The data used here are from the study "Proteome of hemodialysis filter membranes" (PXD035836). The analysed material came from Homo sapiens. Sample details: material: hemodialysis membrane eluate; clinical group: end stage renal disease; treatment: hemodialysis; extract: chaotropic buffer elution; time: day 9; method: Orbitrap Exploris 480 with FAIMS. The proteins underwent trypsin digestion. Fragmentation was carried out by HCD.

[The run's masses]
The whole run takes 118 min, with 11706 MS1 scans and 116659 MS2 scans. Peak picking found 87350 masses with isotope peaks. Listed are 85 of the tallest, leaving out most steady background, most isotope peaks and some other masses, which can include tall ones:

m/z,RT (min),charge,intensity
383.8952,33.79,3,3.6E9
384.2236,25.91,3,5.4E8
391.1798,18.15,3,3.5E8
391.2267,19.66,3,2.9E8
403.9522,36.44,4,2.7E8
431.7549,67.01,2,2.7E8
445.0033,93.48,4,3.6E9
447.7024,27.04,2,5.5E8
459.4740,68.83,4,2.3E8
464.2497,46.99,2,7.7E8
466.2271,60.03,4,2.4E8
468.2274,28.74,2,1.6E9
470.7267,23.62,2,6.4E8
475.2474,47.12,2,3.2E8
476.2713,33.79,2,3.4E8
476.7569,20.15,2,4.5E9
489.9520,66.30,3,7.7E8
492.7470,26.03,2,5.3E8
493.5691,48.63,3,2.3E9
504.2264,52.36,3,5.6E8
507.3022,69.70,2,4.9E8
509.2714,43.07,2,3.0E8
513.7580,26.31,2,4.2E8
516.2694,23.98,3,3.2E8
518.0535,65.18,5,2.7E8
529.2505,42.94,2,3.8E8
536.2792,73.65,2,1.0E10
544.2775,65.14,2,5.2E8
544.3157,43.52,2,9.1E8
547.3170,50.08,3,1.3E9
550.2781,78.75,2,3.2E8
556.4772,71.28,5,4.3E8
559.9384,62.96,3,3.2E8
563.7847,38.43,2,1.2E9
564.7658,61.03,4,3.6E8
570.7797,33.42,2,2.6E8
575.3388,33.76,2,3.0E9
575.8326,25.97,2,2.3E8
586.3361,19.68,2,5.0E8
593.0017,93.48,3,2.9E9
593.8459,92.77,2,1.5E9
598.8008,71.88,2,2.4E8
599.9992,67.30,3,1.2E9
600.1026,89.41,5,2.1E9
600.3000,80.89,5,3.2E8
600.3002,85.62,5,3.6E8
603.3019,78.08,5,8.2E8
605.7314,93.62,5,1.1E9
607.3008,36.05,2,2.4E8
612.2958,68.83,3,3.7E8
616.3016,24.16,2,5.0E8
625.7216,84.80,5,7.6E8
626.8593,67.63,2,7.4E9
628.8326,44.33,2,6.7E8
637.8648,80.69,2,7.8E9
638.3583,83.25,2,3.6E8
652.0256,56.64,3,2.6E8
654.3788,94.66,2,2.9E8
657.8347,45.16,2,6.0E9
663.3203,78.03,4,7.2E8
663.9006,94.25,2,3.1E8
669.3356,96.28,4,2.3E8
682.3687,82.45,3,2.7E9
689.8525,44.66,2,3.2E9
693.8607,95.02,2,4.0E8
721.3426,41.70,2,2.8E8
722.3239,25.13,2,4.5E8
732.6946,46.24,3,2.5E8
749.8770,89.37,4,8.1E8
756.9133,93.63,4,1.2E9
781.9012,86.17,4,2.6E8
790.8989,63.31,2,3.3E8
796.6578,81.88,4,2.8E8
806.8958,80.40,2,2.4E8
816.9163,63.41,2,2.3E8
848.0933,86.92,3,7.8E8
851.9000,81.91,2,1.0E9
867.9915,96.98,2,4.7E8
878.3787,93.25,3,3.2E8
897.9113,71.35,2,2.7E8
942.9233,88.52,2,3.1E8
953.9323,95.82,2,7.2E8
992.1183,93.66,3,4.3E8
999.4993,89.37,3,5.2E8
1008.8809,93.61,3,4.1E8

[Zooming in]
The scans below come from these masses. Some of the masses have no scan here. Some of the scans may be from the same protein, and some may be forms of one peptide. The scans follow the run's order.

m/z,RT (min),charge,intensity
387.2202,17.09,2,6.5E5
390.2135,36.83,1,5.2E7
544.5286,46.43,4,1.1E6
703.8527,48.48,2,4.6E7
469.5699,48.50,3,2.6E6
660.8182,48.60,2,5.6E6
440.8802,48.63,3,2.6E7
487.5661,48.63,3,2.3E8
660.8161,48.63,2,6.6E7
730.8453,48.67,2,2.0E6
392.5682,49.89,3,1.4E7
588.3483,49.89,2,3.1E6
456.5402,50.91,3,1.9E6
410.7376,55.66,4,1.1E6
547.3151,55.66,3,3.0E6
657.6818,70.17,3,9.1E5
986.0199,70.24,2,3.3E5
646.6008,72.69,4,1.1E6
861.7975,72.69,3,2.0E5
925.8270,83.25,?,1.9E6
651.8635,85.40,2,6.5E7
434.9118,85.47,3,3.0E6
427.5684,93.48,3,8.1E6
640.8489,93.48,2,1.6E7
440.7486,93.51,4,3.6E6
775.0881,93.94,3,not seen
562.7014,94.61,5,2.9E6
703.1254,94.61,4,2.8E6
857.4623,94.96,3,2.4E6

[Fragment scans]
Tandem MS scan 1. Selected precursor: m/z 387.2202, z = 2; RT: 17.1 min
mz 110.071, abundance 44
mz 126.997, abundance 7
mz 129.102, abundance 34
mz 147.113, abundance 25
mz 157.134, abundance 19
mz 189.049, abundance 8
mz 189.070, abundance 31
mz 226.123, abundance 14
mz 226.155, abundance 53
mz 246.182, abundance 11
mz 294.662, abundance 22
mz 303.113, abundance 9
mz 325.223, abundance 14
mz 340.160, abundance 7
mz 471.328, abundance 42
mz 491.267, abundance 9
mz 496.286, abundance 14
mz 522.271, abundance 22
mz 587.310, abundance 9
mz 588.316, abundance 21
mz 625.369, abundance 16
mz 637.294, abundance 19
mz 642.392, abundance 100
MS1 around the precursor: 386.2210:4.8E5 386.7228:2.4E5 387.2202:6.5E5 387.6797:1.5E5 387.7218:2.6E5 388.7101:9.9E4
Proposed peptide: MGNPKVK (near certain)
From: Hemoglobin subunit beta (HBB, P68871) (or a close relative)
Fragment matches:
| m/z | ion |
|---|---|
| 129.102 | y1-H2O |
| 147.113 | y1 |
| 189.070 | b2 |
| 226.155 | int. PK |
| 246.182 | y2 |
| 303.113 | b3 |
| 325.223 | int. PKV |
| 471.328 | y4 |
| 625.369 | y6-NH3 |
| 642.392 | y6 |

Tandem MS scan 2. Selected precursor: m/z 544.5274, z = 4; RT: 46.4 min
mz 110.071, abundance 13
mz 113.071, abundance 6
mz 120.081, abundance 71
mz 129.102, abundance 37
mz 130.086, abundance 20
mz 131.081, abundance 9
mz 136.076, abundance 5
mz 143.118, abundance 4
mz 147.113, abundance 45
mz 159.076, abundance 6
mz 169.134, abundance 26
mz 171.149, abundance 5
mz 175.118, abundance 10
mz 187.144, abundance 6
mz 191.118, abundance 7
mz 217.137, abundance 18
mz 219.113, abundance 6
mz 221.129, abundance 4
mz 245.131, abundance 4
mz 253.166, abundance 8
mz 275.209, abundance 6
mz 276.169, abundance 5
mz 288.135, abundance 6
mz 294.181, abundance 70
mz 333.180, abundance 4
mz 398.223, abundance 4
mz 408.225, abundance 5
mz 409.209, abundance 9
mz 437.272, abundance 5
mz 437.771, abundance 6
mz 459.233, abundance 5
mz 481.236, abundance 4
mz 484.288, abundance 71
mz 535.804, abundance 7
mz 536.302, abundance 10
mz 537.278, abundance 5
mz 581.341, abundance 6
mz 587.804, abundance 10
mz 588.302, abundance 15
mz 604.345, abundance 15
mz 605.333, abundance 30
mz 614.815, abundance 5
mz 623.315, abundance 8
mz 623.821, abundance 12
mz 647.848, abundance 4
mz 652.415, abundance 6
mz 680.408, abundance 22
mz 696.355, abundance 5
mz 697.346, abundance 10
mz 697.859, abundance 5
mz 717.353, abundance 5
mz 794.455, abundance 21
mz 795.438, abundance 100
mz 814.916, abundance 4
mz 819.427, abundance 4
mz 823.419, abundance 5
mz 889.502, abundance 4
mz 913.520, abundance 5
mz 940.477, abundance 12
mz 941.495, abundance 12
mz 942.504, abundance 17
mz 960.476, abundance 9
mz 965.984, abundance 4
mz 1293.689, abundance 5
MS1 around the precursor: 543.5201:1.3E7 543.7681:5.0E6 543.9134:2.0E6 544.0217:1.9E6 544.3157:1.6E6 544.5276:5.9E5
Proposed peptide: LMDGIQSHPQKPFYTVGEK (very likely)
From: Complement component C7 (C7, P10643)
Fragment matches:
| m/z | ion |
|---|---|
| 110.071 | immonium H |
| 120.081 | immonium F |
| 129.102 | y1-H2O |
| 130.086 | y1-NH3 |
| 136.076 | immonium Y |
| 147.113 | y1 |
| 217.137 | a2 |
| 245.131 | b2 |
| 333.180 | y3 |
| 481.236 | b9-H2O^2 |
| 696.355 | y6 |
| 823.419 | y14^2 |
| 940.477 | y8 |
| 965.984 | y17^2 |
| 1293.689 | y11 |

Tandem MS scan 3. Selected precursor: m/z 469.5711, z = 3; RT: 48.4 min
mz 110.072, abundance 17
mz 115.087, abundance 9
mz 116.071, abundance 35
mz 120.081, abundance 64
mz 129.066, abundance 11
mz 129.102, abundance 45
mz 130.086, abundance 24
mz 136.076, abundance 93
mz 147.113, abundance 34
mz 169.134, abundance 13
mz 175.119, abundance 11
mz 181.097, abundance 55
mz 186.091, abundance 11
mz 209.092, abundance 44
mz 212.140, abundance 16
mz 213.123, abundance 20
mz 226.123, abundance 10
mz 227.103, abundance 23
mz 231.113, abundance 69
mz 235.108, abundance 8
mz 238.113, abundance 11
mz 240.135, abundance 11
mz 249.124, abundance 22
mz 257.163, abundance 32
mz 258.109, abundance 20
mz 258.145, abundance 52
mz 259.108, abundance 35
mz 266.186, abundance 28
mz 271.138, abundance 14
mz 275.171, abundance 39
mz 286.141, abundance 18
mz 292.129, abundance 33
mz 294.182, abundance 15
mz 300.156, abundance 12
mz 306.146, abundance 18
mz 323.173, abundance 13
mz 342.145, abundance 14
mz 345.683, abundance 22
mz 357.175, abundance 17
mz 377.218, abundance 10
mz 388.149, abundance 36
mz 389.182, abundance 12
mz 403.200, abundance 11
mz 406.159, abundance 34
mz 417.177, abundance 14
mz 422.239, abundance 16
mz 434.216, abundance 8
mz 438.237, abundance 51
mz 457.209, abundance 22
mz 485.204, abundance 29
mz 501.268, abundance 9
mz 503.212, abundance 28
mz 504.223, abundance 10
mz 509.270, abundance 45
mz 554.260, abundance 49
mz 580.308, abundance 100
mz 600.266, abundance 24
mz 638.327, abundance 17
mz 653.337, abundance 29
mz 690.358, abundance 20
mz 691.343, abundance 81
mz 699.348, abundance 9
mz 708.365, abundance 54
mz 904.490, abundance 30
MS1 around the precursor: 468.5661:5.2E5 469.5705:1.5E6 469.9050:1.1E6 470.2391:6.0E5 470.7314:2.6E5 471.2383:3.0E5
Proposed peptide: EFT(fo)PPVQAAYQK (likely); or (fo)-EFTPPVQAAYQK (long shot)
The doubt is over which residue is modified.
From: Hemoglobin subunit beta (HBB, P68871) (or a close relative)
Fragment matches, assuming the first:
| m/z | ion |
|---|---|
| 120.081 | immonium F |
| 129.102 | y1-H2O |
| 130.086 | y1-NH3 |
| 136.076 | immonium Y |
| 147.113 | y1 |
| 209.092 | int. T(fo)P-H2O |
| 227.103 | int. T(fo)P |
| 235.108 | int. AY |
| 249.124 | a2 |
| 257.163 | y2-H2O |
| 258.145 | y2-NH3 |
| 259.108 | b2-H2O |
| 271.138 | int. QAA |
| 275.171 | y2 |
| 292.129 | int. YQ |
| 294.182 | int. PPV |
| 306.146 | int. AAY |
| 388.149 | b3-H2O |
| 406.159 | b3 |
| 422.239 | int. PPVQ |
| 438.237 | y3 |
| 485.204 | b4-H2O |
| 501.268 | y9^2 |
| 503.212 | b4 |
| 509.270 | y4 |
| 580.308 | y5 |
| 600.266 | b5 |
| 691.343 | y6-NH3 |
| 708.365 | y6 |
| 904.490 | y8 |

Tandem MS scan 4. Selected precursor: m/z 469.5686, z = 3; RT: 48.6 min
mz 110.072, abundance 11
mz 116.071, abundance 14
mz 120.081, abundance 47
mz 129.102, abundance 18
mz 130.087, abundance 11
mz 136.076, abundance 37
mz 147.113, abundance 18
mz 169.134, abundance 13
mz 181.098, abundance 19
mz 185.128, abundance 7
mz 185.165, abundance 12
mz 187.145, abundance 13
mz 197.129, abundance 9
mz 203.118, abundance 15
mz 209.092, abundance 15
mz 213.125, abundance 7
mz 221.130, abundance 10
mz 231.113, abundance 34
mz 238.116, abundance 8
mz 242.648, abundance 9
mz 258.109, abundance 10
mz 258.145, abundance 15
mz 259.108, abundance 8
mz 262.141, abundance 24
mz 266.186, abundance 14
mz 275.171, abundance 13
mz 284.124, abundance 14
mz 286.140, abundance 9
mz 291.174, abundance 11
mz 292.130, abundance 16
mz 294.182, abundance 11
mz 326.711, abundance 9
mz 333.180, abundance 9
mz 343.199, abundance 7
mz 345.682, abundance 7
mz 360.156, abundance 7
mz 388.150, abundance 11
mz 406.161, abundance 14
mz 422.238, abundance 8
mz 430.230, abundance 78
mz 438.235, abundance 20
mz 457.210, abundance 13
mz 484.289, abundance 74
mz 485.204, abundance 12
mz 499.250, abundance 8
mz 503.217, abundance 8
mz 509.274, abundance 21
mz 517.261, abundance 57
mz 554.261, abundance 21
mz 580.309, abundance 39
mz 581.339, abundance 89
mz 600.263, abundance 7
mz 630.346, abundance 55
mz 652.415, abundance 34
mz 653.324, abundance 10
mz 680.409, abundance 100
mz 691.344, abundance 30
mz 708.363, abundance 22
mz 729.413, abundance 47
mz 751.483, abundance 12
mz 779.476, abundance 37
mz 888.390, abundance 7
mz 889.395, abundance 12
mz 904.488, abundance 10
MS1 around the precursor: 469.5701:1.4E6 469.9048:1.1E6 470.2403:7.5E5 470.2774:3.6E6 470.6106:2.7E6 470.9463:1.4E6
Proposed peptide: EFT(fo)PPVQAAYQK (very likely); or (fo)-EFTPPVQAAYQK (long shot)
The doubt is over which residue is modified.
From: Hemoglobin subunit beta (HBB, P68871) (or a close relative)
Fragment matches, assuming the first:
| m/z | ion |
|---|---|
| 120.081 | immonium F |
| 129.102 | y1-H2O |
| 130.087 | y1-NH3 |
| 136.076 | immonium Y |
| 147.113 | y1 |
| 258.145 | y2-NH3 |
| 259.108 | b2-H2O |
| 275.171 | y2 |
| 294.182 | int. PPV |
| 388.150 | b3-H2O |
| 406.161 | b3 |
| 422.238 | int. PPVQ |
| 438.235 | y3 |
| 485.204 | b4-H2O |
| 503.217 | b4 |
| 509.274 | y4 |
| 580.309 | y5 |
| 600.263 | b5 |
| 691.344 | y6-NH3 |
| 708.363 | y6 |
| 904.488 | y8 |

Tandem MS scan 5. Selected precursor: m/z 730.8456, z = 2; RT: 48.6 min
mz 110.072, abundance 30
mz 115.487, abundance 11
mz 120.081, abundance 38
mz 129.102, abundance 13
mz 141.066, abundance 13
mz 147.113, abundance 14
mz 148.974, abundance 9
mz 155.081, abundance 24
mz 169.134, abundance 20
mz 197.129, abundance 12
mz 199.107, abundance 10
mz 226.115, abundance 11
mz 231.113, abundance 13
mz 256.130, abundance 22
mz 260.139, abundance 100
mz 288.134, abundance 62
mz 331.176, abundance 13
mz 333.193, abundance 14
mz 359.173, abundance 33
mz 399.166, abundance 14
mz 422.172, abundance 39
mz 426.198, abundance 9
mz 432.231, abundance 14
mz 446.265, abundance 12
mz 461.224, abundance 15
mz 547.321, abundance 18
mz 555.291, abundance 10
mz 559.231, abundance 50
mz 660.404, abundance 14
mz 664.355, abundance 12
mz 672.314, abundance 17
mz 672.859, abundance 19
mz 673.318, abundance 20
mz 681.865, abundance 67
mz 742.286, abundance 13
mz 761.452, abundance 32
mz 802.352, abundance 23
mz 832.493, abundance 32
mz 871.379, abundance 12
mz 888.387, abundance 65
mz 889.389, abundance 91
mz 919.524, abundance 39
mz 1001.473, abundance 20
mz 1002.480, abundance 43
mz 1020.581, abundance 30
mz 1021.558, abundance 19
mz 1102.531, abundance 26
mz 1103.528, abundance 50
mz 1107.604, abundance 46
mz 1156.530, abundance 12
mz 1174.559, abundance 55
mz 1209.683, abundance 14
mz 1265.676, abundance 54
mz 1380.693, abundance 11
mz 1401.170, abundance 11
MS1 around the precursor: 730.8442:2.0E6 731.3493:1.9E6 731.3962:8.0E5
Proposed peptide: GT(-h2o)FATLSELHC(cam)DK (very likely)
From: Hemoglobin subunit beta (HBB, P68871) (or a close relative)
Fragment matches:
| m/z | ion |
|---|---|
| 110.072 | immonium H |
| 120.081 | immonium F |
| 129.102 | y1-H2O |
| 141.066 | b2 |
| 147.113 | y1 |
| 260.139 | a3 |
| 288.134 | b3 |
| 331.176 | a4 |
| 359.173 | b4 |
| 422.172 | y3 |
| 555.291 | b6-H2O |
| 559.231 | y4 |
| 672.314 | y5 |
| 888.387 | y7 |
| 1001.473 | y8 |
| 1102.531 | y9 |
| 1156.530 | y10-NH3 |

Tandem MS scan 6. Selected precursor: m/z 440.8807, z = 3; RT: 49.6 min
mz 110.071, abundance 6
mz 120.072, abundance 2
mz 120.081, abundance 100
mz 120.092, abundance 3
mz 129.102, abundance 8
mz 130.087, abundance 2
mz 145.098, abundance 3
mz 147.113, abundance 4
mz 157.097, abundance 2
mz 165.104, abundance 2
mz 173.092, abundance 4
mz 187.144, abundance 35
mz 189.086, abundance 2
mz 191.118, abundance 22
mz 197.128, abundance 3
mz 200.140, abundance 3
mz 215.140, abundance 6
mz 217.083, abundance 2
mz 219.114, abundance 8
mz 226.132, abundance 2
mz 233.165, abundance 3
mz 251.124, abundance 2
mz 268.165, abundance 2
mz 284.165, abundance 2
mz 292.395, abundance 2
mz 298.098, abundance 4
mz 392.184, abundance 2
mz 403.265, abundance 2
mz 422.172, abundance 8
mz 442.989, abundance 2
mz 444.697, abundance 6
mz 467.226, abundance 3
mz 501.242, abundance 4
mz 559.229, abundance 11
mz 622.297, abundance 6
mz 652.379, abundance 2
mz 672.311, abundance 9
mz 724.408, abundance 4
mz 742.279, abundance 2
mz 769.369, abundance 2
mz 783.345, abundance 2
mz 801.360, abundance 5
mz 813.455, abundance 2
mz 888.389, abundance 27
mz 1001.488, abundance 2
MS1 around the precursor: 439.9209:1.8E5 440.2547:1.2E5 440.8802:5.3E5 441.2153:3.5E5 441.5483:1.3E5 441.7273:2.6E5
Compared with scan 5, the neutral mass is about 140.06 Da lighter. Shared peaks include that scan's y1, y3, y4, y5, y7 and y8. Moved by the same mass: that scan's b4 to 219.114 (b2 here).
Proposed peptide: FATLSELHC(cam)DK (near certain)
From: Hemoglobin subunit beta (HBB, P68871) (or a close relative)
Fragment matches:
| m/z | ion |
|---|---|
| 110.071 | immonium H |
| 120.081 | immonium F |
| 129.102 | y1-H2O |
| 130.087 | y1-NH3 |
| 145.098 | int. AT-CO |
| 147.113 | y1 |
| 173.092 | int. AT |
| 187.144 | int. TL-CO |
| 189.086 | int. SE-CO |
| 191.118 | a2 |
| 197.128 | int. TL-H2O |
| 215.140 | int. TL |
| 217.083 | int. SE |
| 219.114 | b2 |
| 298.098 | int. HC(cam) |
| 422.172 | y3 |
| 444.697 | y7^2 |
| 467.226 | int. SELH |
| 501.242 | y8^2 |
| 559.229 | y4 |
| 672.311 | y5 |
| 783.345 | y6-H2O |
| 801.360 | y6 |
| 888.389 | y7 |
| 1001.488 | y8 |

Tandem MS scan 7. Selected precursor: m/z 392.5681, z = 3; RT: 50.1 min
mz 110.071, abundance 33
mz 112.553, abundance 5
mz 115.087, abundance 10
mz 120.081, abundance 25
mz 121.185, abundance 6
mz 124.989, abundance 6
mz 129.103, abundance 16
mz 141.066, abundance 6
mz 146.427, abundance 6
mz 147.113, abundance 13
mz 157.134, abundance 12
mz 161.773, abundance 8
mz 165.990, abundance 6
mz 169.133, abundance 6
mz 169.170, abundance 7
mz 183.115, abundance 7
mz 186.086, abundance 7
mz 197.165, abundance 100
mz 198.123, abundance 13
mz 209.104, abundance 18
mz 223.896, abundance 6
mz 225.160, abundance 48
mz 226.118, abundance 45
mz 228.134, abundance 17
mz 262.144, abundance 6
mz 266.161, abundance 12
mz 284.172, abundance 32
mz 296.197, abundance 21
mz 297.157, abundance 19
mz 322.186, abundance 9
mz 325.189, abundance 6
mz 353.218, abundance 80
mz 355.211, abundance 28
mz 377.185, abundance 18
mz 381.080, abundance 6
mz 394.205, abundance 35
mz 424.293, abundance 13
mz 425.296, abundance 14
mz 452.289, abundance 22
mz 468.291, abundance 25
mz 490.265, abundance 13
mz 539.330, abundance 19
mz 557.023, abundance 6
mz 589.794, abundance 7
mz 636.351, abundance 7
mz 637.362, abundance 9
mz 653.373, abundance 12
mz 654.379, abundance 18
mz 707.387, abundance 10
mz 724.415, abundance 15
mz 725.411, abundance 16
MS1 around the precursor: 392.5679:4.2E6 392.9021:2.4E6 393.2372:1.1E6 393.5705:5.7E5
Proposed peptide: (+26)-VVAGVANALAHK (very likely)
From: Hemoglobin subunit beta (HBB, P68871) (or a close relative)
Fragment matches:
| m/z | ion |
|---|---|
| 110.071 | immonium H |
| 129.103 | y1-H2O |
| 147.113 | y1 |
| 186.086 | int. AN |
| 197.165 | a2 |
| 209.104 | int. AH |
| 225.160 | b2 |
| 228.134 | int. VAG |
| 266.161 | y2-H2O |
| 284.172 | y2 |
| 296.197 | b3 |
| 322.186 | int. LAH |
| 353.218 | b4 |
| 355.211 | y3 |
| 424.293 | a5 |
| 452.289 | b5 |
| 468.291 | y4 |
| 539.330 | y5 |
| 636.351 | y6-NH3 |
| 637.362 | b7 |
| 653.373 | y6 |
| 707.387 | y7-NH3 |
| 724.415 | y7 |

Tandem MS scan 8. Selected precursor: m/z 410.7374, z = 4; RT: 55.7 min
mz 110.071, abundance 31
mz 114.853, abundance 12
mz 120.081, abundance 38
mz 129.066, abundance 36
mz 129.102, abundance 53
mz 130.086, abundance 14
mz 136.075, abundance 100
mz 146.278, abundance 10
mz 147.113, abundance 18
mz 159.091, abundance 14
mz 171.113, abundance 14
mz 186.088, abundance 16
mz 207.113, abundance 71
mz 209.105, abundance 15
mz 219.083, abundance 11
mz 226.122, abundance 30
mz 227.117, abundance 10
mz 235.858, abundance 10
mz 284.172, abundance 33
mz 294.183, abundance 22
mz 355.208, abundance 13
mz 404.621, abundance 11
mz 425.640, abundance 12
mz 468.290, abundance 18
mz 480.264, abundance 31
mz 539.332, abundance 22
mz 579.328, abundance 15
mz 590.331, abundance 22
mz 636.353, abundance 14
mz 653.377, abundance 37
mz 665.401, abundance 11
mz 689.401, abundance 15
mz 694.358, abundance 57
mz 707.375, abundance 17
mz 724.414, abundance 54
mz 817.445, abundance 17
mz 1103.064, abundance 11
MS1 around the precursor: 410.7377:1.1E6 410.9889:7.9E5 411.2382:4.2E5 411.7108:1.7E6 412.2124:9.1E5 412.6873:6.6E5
Against scan 7, this peptide measures about 464.24 Da heavier. The peaks in common include that scan's y1, y2, y3, y4, y5, y6 and y7. Shifted by that mass: that scan's b2 to 689.401 (b6 here).
Proposed peptide: AYQKVVAGVANALAHK (near certain)
From: Hemoglobin subunit beta (HBB, P68871) (or a close relative)
Fragment matches:
| m/z | ion |
|---|---|
| 110.071 | immonium H |
| 129.066 | int. AG |
| 129.102 | y1-H2O |
| 130.086 | y1-NH3 |
| 136.075 | immonium Y |
| 147.113 | y1 |
| 171.113 | int. VA |
| 186.088 | int. AN |
| 207.113 | a2 |
| 209.105 | int. AH |
| 284.172 | y2 |
| 355.208 | y3 |
| 468.290 | y4 |
| 539.332 | y5 |
| 590.331 | b5 |
| 636.353 | y6-NH3 |
| 653.377 | y6 |
| 689.401 | b6 |
| 707.375 | y7-NH3 |
| 724.414 | y7 |

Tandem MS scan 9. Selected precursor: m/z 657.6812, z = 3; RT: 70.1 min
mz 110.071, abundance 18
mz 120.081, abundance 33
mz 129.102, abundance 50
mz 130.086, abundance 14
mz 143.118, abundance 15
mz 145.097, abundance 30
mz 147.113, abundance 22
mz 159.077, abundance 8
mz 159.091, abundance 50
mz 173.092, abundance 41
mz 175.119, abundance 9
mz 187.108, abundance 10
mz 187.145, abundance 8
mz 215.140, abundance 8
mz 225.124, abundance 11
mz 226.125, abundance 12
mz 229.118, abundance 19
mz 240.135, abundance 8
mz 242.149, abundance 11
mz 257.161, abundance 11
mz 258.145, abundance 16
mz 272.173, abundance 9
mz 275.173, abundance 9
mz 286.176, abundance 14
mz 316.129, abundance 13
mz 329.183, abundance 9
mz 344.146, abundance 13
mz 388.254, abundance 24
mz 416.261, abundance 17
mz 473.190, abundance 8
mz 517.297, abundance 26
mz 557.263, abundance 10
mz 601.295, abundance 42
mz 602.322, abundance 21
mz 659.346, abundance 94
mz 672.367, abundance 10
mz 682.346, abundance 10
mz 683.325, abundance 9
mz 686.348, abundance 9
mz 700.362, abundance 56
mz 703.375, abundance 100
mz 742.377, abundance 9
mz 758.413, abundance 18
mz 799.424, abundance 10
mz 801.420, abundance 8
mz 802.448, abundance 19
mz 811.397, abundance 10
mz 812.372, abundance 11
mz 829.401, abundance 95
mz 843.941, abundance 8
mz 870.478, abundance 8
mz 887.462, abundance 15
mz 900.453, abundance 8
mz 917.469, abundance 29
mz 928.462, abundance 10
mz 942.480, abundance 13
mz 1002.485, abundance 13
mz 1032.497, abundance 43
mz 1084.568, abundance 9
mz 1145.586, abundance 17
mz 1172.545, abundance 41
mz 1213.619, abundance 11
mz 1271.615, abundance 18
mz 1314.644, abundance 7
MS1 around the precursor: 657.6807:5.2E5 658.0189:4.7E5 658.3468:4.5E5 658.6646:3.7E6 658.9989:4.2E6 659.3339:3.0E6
Proposed peptide: TALWGKVNVDEVGGEALGR (near certain)
From: Hemoglobin subunit beta (HBB, P68871) (or a close relative)
Fragment matches:
| m/z | ion |
|---|---|
| 145.097 | a2 |
| 159.091 | immonium W |
| 173.092 | b2 |
| 175.119 | y1 |
| 242.149 | int. ALG |
| 286.176 | b3 |
| 344.146 | int. VDE |
| 416.261 | y4 |
| 602.322 | y6 |
| 659.346 | y7 |
| 758.413 | y8 |
| 870.478 | b8 |
| 887.462 | y9 |
| 1002.485 | y10 |
| 1084.568 | b10 |
| 1213.619 | b11 |
| 1314.644 | y13 |

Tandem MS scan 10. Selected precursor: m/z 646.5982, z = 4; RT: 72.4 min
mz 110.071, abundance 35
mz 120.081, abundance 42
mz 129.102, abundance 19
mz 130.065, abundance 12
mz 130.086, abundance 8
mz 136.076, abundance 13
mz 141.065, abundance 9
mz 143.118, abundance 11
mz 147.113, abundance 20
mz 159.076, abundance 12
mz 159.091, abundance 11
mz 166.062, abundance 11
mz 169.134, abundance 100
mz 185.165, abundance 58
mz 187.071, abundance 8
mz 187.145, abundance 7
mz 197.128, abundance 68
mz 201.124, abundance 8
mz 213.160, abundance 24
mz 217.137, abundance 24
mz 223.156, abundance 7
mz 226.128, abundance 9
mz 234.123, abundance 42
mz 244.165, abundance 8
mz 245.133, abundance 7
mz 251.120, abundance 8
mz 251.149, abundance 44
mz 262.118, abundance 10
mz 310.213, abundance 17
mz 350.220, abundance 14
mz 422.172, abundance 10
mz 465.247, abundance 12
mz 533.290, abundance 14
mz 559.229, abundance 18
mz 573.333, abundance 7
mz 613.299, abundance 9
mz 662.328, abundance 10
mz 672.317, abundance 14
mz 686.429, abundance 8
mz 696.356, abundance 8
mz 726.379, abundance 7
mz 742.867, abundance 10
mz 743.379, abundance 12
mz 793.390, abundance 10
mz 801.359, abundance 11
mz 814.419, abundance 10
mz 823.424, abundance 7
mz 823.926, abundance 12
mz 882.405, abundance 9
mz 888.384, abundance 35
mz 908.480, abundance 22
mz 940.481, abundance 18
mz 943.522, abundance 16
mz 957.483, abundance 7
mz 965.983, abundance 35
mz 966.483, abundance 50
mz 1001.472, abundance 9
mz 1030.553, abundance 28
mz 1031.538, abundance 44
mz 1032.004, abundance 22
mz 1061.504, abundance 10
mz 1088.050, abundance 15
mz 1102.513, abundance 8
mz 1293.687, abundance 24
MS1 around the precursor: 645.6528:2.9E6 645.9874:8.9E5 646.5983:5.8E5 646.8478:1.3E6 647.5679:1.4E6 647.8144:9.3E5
Relative to scan 2, the neutral mass is about 408.28 Da heavier. The peaks in common include that scan's y1, y6, y8, y11, y14^2 and y17^2.
Proposed peptide: VLPVLMDGIQSHPQKPFYTVGEK (near certain)
From: Complement component C7 (C7, P10643)
Fragment matches:
| m/z | ion |
|---|---|
| 110.071 | immonium H |
| 120.081 | immonium F |
| 129.102 | y1-H2O |
| 130.086 | y1-NH3 |
| 136.076 | immonium Y |
| 147.113 | y1 |
| 185.165 | a2 |
| 213.160 | b2 |
| 310.213 | b3 |
| 533.290 | y5 |
| 613.299 | int. PVLMDG |
| 696.356 | y6 |
| 814.419 | y14-H2O^2 |
| 823.424 | y14^2 |
| 823.926 | y14^2 iso1 |
| 908.480 | y16^2 |
| 940.481 | y8 |
| 957.483 | y17-NH3^2 |
| 965.983 | y17^2 |
| 966.483 | y17^2 iso1 |
| 1088.050 | y19^2 |
| 1293.687 | y11 |

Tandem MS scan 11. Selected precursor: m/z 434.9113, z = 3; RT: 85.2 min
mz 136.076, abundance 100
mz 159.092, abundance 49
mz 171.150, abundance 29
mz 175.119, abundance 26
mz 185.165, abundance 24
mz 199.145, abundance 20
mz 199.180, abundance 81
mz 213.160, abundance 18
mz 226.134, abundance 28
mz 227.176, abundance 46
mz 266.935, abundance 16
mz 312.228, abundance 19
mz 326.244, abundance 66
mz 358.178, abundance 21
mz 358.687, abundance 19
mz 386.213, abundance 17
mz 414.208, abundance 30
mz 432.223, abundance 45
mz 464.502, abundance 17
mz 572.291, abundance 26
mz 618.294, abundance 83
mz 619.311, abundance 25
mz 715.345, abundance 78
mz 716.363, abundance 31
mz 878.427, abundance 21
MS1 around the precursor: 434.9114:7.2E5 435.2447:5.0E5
Proposed peptide: LLVVYPWT(fo)QR (very likely)
From: Hemoglobin subunit beta (HBB, P68871) (or a close relative)
Fragment matches:
| m/z | ion |
|---|---|
| 136.076 | immonium Y |
| 159.092 | immonium W |
| 171.150 | int. VV-CO |
| 175.119 | y1 |
| 185.165 | int. LV-CO |
| 199.145 | int. VV |
| 199.180 | a2 |
| 213.160 | int. LV |
| 227.176 | b2 |
| 312.228 | int. LVV |
| 326.244 | b3 |
| 358.178 | y5^2 |
| 414.208 | y3-H2O |
| 432.223 | y3 |
| 618.294 | y4 |
| 715.345 | y5 |
| 878.427 | y6 |

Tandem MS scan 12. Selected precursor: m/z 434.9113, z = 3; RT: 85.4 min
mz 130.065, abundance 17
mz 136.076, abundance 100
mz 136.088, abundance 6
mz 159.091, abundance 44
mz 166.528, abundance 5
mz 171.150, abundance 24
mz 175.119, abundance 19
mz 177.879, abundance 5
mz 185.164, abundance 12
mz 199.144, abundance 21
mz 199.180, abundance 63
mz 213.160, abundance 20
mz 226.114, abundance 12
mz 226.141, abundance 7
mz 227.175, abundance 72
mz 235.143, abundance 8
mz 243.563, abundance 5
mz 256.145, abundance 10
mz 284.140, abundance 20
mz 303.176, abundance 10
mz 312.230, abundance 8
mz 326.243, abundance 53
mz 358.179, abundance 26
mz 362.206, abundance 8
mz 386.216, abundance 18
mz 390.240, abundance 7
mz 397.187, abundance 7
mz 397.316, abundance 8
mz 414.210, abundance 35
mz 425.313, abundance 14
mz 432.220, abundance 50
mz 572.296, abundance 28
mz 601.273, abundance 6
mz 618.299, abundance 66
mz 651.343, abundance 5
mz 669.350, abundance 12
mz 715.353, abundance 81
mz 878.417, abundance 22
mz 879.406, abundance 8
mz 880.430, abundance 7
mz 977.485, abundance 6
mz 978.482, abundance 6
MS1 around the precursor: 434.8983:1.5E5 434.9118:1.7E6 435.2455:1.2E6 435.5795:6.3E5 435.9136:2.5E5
The same precursor as scan 11 and at about the same time. Recurring here: that scan's b2, b3, y1, y3, y4, y5, y5^2 and y6.
Proposed peptide: LLVVYPWT(fo)QR (very likely)
From: Hemoglobin subunit beta (HBB, P68871) (or a close relative)
Fragment matches:
| m/z | ion |
|---|---|
| 136.076 | immonium Y |
| 159.091 | immonium W |
| 171.150 | int. VV-CO |
| 175.119 | y1 |
| 185.164 | int. LV-CO |
| 199.144 | int. VV |
| 199.180 | a2 |
| 213.160 | int. LV |
| 227.175 | b2 |
| 256.145 | int. PW-CO |
| 284.140 | int. PW |
| 303.176 | y2 |
| 312.230 | int. LVV |
| 326.243 | b3 |
| 358.179 | y5^2 |
| 362.206 | int. VVY |
| 397.316 | a4 |
| 414.210 | y3-H2O |
| 425.313 | b4 |
| 432.220 | y3 |
| 601.273 | y4-NH3 |
| 618.299 | y4 |
| 715.353 | y5 |
| 878.417 | y6 |
| 977.485 | y7 |
| 978.482 | y7 iso1 |

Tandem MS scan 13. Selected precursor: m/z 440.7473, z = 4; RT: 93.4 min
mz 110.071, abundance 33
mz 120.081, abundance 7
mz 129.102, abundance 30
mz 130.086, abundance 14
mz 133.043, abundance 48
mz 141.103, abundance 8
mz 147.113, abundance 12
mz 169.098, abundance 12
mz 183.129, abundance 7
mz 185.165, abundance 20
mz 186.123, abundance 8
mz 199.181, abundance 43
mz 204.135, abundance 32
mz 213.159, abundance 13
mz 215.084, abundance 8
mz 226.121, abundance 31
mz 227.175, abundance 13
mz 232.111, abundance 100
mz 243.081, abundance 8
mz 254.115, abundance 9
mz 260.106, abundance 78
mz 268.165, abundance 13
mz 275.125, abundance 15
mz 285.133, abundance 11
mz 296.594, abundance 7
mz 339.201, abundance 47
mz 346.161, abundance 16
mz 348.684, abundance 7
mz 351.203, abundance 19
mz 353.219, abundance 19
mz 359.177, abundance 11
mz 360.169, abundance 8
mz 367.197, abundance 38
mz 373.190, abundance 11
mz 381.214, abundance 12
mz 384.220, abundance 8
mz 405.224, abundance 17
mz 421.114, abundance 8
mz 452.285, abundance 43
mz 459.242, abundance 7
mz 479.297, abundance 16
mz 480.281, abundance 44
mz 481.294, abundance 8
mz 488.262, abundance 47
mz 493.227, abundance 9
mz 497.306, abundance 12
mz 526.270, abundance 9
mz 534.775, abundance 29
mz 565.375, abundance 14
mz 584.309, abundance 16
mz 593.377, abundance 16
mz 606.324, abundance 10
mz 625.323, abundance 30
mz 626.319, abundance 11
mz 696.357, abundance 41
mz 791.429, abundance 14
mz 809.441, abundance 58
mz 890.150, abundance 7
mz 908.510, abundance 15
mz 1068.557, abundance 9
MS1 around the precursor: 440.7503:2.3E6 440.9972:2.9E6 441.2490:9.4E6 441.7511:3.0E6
Proposed peptide: LLGN(-nh3)VLVC(cam)VLAHHFGK (likely)
From: Hemoglobin subunit beta (HBB, P68871) (or a close relative), if the peptide is right
Fragment matches:
| m/z | ion |
|---|---|
| 110.071 | immonium H |
| 120.081 | immonium F |
| 129.102 | y1-H2O |
| 130.086 | y1-NH3 |
| 133.043 | immonium C(cam) |
| 147.113 | y1 |
| 185.165 | int. VL-CO |
| 186.123 | y2-H2O |
| 199.181 | a2 |
| 204.135 | y2 |
| 213.159 | int. VL |
| 227.175 | b2 |
| 232.111 | int. VC(cam)-CO |
| 254.115 | int. GN(-nh3)V |
| 260.106 | int. VC(cam) |
| 275.125 | int. HH |
| 285.133 | int. HF |
| 346.161 | int. AHH |
| 348.684 | y6^2 |
| 351.203 | y3 |
| 353.219 | a4 |
| 359.177 | int. VC(cam)V |
| 367.197 | int. LGN(-nh3)V |
| 373.190 | int. LVC(cam) |
| 381.214 | b4 |
| 405.224 | y7^2 |
| 452.285 | a5 |
| 480.281 | b5 |
| 488.262 | y4 |
| 534.775 | y9^2 |
| 584.309 | y10^2 |
| 625.323 | y5 |
| 696.357 | y6 |
| 809.441 | y7 |
| 908.510 | y8 |
| 1068.557 | y9 |

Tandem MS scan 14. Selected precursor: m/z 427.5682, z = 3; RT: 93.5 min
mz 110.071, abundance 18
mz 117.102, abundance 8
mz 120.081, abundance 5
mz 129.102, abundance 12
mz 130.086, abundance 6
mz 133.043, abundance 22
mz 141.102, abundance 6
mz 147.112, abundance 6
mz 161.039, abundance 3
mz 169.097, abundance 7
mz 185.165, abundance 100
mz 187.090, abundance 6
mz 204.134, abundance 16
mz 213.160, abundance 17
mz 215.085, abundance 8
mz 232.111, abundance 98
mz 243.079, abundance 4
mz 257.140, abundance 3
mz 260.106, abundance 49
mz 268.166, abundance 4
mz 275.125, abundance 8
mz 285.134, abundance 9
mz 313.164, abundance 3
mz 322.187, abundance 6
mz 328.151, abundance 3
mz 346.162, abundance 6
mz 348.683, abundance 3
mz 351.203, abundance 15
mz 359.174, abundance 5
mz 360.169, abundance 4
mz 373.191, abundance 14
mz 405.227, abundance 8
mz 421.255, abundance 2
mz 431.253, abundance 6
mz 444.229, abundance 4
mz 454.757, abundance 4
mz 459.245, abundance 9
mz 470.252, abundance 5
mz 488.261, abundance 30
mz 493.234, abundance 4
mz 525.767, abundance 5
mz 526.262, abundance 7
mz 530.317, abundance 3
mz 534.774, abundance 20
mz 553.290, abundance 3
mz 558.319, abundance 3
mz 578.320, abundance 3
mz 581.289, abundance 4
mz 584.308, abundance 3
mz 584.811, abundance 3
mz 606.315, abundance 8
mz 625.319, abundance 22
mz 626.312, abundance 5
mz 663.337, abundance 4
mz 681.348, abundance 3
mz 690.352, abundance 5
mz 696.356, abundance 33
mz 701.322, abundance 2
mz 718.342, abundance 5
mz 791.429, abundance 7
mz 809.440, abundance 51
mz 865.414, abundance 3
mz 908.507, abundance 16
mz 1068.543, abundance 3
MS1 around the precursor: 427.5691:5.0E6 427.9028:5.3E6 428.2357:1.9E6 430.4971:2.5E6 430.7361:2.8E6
Proposed peptide: LVC(cam)VLAHHFGK (near certain)
From: Hemoglobin subunit beta (HBB, P68871) (or a close relative)
Fragment matches:
| m/z | ion |
|---|---|
| 110.071 | immonium H |
| 120.081 | immonium F |
| 129.102 | y1-H2O |
| 130.086 | y1-NH3 |
| 133.043 | immonium C(cam) |
| 147.112 | y1 |
| 185.165 | a2 |
| 204.134 | y2 |
| 213.160 | b2 |
| 232.111 | int. VC(cam)-CO |
| 257.140 | int. HF-CO |
| 260.106 | int. VC(cam) |
| 275.125 | int. HH |
| 285.134 | int. HF |
| 313.164 | y5^2 |
| 322.187 | int. LAH |
| 346.162 | int. AHH |
| 348.683 | y6^2 |
| 351.203 | y3 |
| 359.174 | int. VC(cam)V |
| 373.191 | b3 |
| 405.227 | y7^2 |
| 421.255 | int. VLAH |
| 444.229 | int. C(cam)VLA |
| 454.757 | y8^2 |
| 459.245 | int. LAHH |
| 470.252 | y4-H2O |
| 488.261 | y4 |
| 493.234 | int. AHHF |
| 526.262 | y9-NH3^2 |
| 534.774 | y9^2 |
| 584.308 | y10^2 |
| 584.811 | y10^2 iso1 |
| 625.319 | y5 |
| 696.356 | y6 |
| 809.440 | y7 |
| 908.507 | y8 |
| 1068.543 | y9 |

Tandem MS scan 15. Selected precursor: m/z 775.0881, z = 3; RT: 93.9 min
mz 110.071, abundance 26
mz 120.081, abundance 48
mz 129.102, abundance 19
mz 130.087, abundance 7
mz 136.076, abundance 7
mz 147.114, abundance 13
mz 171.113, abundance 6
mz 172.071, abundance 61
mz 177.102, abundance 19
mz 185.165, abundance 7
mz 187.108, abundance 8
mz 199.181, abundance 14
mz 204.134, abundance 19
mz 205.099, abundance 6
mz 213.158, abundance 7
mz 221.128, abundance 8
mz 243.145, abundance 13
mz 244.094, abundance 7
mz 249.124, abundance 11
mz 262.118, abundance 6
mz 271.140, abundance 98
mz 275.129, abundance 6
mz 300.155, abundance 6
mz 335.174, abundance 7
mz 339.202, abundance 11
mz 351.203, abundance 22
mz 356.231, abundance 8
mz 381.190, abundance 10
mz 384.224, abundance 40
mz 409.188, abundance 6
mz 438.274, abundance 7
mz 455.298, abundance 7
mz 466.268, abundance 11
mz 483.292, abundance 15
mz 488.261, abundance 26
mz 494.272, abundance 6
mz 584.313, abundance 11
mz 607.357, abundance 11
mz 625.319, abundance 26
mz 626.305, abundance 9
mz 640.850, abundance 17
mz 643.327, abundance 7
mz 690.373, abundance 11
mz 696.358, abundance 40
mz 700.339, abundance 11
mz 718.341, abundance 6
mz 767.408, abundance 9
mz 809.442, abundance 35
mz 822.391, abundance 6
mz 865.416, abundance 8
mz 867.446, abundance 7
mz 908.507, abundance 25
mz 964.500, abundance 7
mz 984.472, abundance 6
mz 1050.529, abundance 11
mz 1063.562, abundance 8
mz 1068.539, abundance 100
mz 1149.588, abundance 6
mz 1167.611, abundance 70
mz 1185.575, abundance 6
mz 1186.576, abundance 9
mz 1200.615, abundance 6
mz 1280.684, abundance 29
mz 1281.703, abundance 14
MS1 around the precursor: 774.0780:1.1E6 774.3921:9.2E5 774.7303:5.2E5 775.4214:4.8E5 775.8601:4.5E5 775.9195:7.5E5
Compared with scan 14, this peptide measures about 1042.56 Da heavier. Recurring here: scan 14's y3, y4, y5, y6, y7, y8, y9 and y10^2.
Proposed peptide: ENFRLLGNVLVC(cam)VLAHHFGK (near certain)
From: Hemoglobin subunit beta (HBB, P68871) (or a close relative)
Fragment matches:
| m/z | ion |
|---|---|
| 110.071 | immonium H |
| 120.081 | immonium F |
| 129.102 | y1-H2O |
| 130.087 | y1-NH3 |
| 147.114 | y1 |
| 171.113 | int. LG |
| 172.071 | int. GN |
| 177.102 | int. FG-CO |
| 185.165 | int. VL-CO |
| 187.108 | y2-NH3 |
| 204.134 | y2 |
| 205.099 | int. FG |
| 213.158 | int. VL |
| 244.094 | b2 |
| 262.118 | int. NF |
| 271.140 | int. GNV |
| 351.203 | y3 |
| 384.224 | int. LGNV |
| 488.261 | y4 |
| 584.313 | y10^2 |
| 625.319 | y5 |
| 640.850 | y11^2 |
| 643.327 | b5-NH3 |
| 696.358 | y6 |
| 767.408 | y14-NH3^2 |
| 809.442 | y7 |
| 908.507 | y8 |
| 1068.539 | y9 |
| 1167.611 | y10 |
| 1280.684 | y11 |

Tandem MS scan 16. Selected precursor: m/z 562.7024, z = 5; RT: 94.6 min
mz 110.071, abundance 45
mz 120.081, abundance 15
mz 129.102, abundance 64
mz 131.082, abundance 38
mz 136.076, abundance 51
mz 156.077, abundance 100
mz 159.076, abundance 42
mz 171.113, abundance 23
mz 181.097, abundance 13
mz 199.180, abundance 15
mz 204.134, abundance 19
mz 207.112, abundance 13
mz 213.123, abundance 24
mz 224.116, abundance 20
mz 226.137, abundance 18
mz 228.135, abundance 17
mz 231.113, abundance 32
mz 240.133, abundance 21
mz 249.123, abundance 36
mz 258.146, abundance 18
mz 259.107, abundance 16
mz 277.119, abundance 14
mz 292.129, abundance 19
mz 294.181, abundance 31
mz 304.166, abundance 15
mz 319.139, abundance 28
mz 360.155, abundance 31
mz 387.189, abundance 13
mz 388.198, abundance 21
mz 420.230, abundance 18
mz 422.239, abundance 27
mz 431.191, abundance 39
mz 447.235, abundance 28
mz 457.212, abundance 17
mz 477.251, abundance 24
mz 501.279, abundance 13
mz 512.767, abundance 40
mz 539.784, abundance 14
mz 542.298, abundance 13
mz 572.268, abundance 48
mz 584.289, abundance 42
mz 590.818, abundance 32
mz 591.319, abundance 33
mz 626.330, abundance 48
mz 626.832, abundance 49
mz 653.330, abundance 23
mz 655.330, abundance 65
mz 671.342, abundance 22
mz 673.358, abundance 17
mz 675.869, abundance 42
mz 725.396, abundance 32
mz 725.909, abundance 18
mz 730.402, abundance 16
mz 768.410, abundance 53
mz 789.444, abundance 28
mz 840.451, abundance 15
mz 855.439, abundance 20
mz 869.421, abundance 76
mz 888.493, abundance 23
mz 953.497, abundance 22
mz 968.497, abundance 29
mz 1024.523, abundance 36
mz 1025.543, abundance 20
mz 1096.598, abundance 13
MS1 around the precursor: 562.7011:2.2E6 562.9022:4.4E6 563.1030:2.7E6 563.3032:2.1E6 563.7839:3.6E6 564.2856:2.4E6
Proposed peptide: EFTPPVQAAYQKVVAGVANALAHKYH (near certain)
From: Hemoglobin subunit beta (HBB, P68871) (or a close relative)
Fragment matches:
| m/z | ion |
|---|---|
| 110.071 | immonium H |
| 120.081 | immonium F |
| 136.076 | immonium Y |
| 156.077 | y1 |
| 171.113 | int. VA |
| 228.135 | int. VQ |
| 249.123 | a2 |
| 259.107 | b2-H2O |
| 277.119 | b2 |
| 292.129 | int. YQ |
| 294.181 | int. PPV |
| 319.139 | y2 |
| 360.155 | b3-H2O |
| 420.230 | y7^2 |
| 422.239 | int. PPVQ |
| 447.235 | y3 |
| 457.212 | b4-H2O |
| 477.251 | y8^2 |
| 512.767 | y9^2 |
| 572.268 | b5 |
| 584.289 | y4 |
| 590.818 | y11^2 |
| 591.319 | y11^2 iso1 |
| 626.330 | y12^2 |
| 626.832 | y12^2 iso1 |
| 653.330 | b6-H2O |
| 655.330 | y5 |
| 671.342 | b6 |
| 675.869 | y13^2 |
| 725.396 | y14^2 |
| 768.410 | y6 |
| 789.444 | y15^2 |
| 953.497 | y8 |
| 1024.523 | y9 |

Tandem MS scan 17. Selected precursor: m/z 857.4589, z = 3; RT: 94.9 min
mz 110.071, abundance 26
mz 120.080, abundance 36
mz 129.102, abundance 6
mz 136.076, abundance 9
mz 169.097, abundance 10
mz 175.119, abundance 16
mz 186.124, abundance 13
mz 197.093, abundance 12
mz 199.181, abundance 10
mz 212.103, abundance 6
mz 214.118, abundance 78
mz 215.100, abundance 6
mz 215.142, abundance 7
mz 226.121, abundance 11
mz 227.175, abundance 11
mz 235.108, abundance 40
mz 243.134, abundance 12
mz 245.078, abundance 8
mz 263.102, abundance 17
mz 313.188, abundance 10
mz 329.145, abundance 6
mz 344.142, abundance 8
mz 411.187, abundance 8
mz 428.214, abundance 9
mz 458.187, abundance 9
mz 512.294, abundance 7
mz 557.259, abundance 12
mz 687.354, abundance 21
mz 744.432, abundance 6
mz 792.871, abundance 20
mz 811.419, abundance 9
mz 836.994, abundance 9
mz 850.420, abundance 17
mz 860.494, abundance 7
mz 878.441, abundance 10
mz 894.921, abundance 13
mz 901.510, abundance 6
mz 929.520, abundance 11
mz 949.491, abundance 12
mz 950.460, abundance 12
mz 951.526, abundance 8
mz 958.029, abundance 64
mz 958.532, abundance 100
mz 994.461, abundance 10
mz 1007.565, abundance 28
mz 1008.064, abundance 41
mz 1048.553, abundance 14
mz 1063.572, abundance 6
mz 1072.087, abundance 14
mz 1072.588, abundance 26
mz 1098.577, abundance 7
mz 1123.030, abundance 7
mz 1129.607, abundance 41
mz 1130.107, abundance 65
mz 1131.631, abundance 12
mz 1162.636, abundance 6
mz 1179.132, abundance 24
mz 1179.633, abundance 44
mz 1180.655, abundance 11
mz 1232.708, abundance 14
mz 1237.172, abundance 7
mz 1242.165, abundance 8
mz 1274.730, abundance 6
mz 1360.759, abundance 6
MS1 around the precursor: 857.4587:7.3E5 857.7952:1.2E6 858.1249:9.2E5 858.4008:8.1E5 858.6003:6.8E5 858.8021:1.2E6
Proposed peptide: VNVDEVGGEALGRLLVVYPWTQR (near certain)
From: Hemoglobin subunit beta (HBB, P68871) (or a close relative)
Fragment matches:
| m/z | ion |
|---|---|
| 136.076 | immonium Y |
| 175.119 | y1 |
| 186.124 | a2 |
| 197.093 | b2-NH3 |
| 214.118 | b2 |
| 313.188 | b3 |
| 329.145 | int. NVD |
| 411.187 | b4-NH3 |
| 428.214 | b4 |
| 458.187 | int. NVDE |
| 557.259 | b5 |
| 687.354 | y5 |
| 744.432 | y12^2 |
| 850.420 | y6 |
| 929.520 | y16^2 |
| 949.491 | y7 |
| 958.029 | y17^2 |
| 958.532 | y17^2 iso1 |
| 1007.565 | y18^2 |
| 1008.064 | y18^2 iso1 |
| 1048.553 | y8 |
| 1063.572 | y19-NH3^2 |
| 1072.087 | y19^2 |
| 1072.588 | y19^2 iso1 |
| 1129.607 | y20^2 |
| 1130.107 | y20^2 iso1 |
| 1179.132 | y21^2 |
| 1179.633 | y21^2 iso1 |
| 1274.730 | y10 |

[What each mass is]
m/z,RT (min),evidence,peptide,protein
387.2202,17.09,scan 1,MGNPKVK,HBB (or a close relative)
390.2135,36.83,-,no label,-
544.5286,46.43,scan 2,LMDGIQSHPQKPFYTVGEK,C7
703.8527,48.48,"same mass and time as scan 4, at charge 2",EFT(fo)PPVQAAYQK (site uncertain),HBB (or a close relative)
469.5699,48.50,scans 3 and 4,EFT(fo)PPVQAAYQK (site uncertain),HBB (or a close relative)
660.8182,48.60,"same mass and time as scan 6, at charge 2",FATLSELHC(cam)DK,HBB (or a close relative)
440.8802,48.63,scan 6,FATLSELHC(cam)DK,HBB (or a close relative)
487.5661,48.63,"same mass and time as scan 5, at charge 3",GT(-h2o)FATLSELHC(cam)DK,HBB (or a close relative)
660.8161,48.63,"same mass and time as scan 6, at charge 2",FATLSELHC(cam)DK,HBB (or a close relative)
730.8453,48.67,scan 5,GT(-h2o)FATLSELHC(cam)DK,HBB (or a close relative)
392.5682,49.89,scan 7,(+26)-VVAGVANALAHK,HBB (or a close relative)
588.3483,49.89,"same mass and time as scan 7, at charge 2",(+26)-VVAGVANALAHK,HBB (or a close relative)
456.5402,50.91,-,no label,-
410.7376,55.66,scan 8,AYQKVVAGVANALAHK,HBB (or a close relative)
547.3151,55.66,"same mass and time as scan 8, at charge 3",AYQKVVAGVANALAHK,HBB (or a close relative)
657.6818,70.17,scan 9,TALWGKVNVDEVGGEALGR,HBB (or a close relative)
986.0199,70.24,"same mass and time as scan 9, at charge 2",TALWGKVNVDEVGGEALGR,HBB (or a close relative)
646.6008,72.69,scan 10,VLPVLMDGIQSHPQKPFYTVGEK,C7
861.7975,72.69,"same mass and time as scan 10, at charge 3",VLPVLMDGIQSHPQKPFYTVGEK,C7
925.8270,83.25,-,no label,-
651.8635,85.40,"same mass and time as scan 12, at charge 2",LLVVYPWT(fo)QR,HBB (or a close relative)
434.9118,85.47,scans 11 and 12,LLVVYPWT(fo)QR,HBB (or a close relative)
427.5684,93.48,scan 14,LVC(cam)VLAHHFGK,HBB (or a close relative)
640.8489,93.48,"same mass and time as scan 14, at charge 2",LVC(cam)VLAHHFGK,HBB (or a close relative)
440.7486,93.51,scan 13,LLGN(-nh3)VLVC(cam)VLAHHFGK (uncertain),"HBB (or a close relative), if the peptide is right"
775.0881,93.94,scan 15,ENFRLLGNVLVC(cam)VLAHHFGK,HBB (or a close relative)
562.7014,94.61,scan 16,EFTPPVQAAYQKVVAGVANALAHKYH,HBB (or a close relative)
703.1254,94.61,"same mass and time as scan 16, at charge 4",EFTPPVQAAYQKVVAGVANALAHKYH,HBB (or a close relative)
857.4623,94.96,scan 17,VNVDEVGGEALGRLLVVYPWTQR,HBB (or a close relative)

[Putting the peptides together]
- Scans 1, 3, 4, 5, 6, 7, 8, 9, 11, 12, 14, 15, 16 and 17: 12 peptides of Hemoglobin subunit beta (HBB, P68871). These scans cover residues 13-41, 56-62, 84-96 and 102-147 of its 147 residues. 4 of the peptides could also come from a close relative. Scan 13 may belong here too.
- Scans 2 and 10: 2 peptides of Complement component C7 (C7, P10643). These scans cover residues 632-654 of its 843 residues.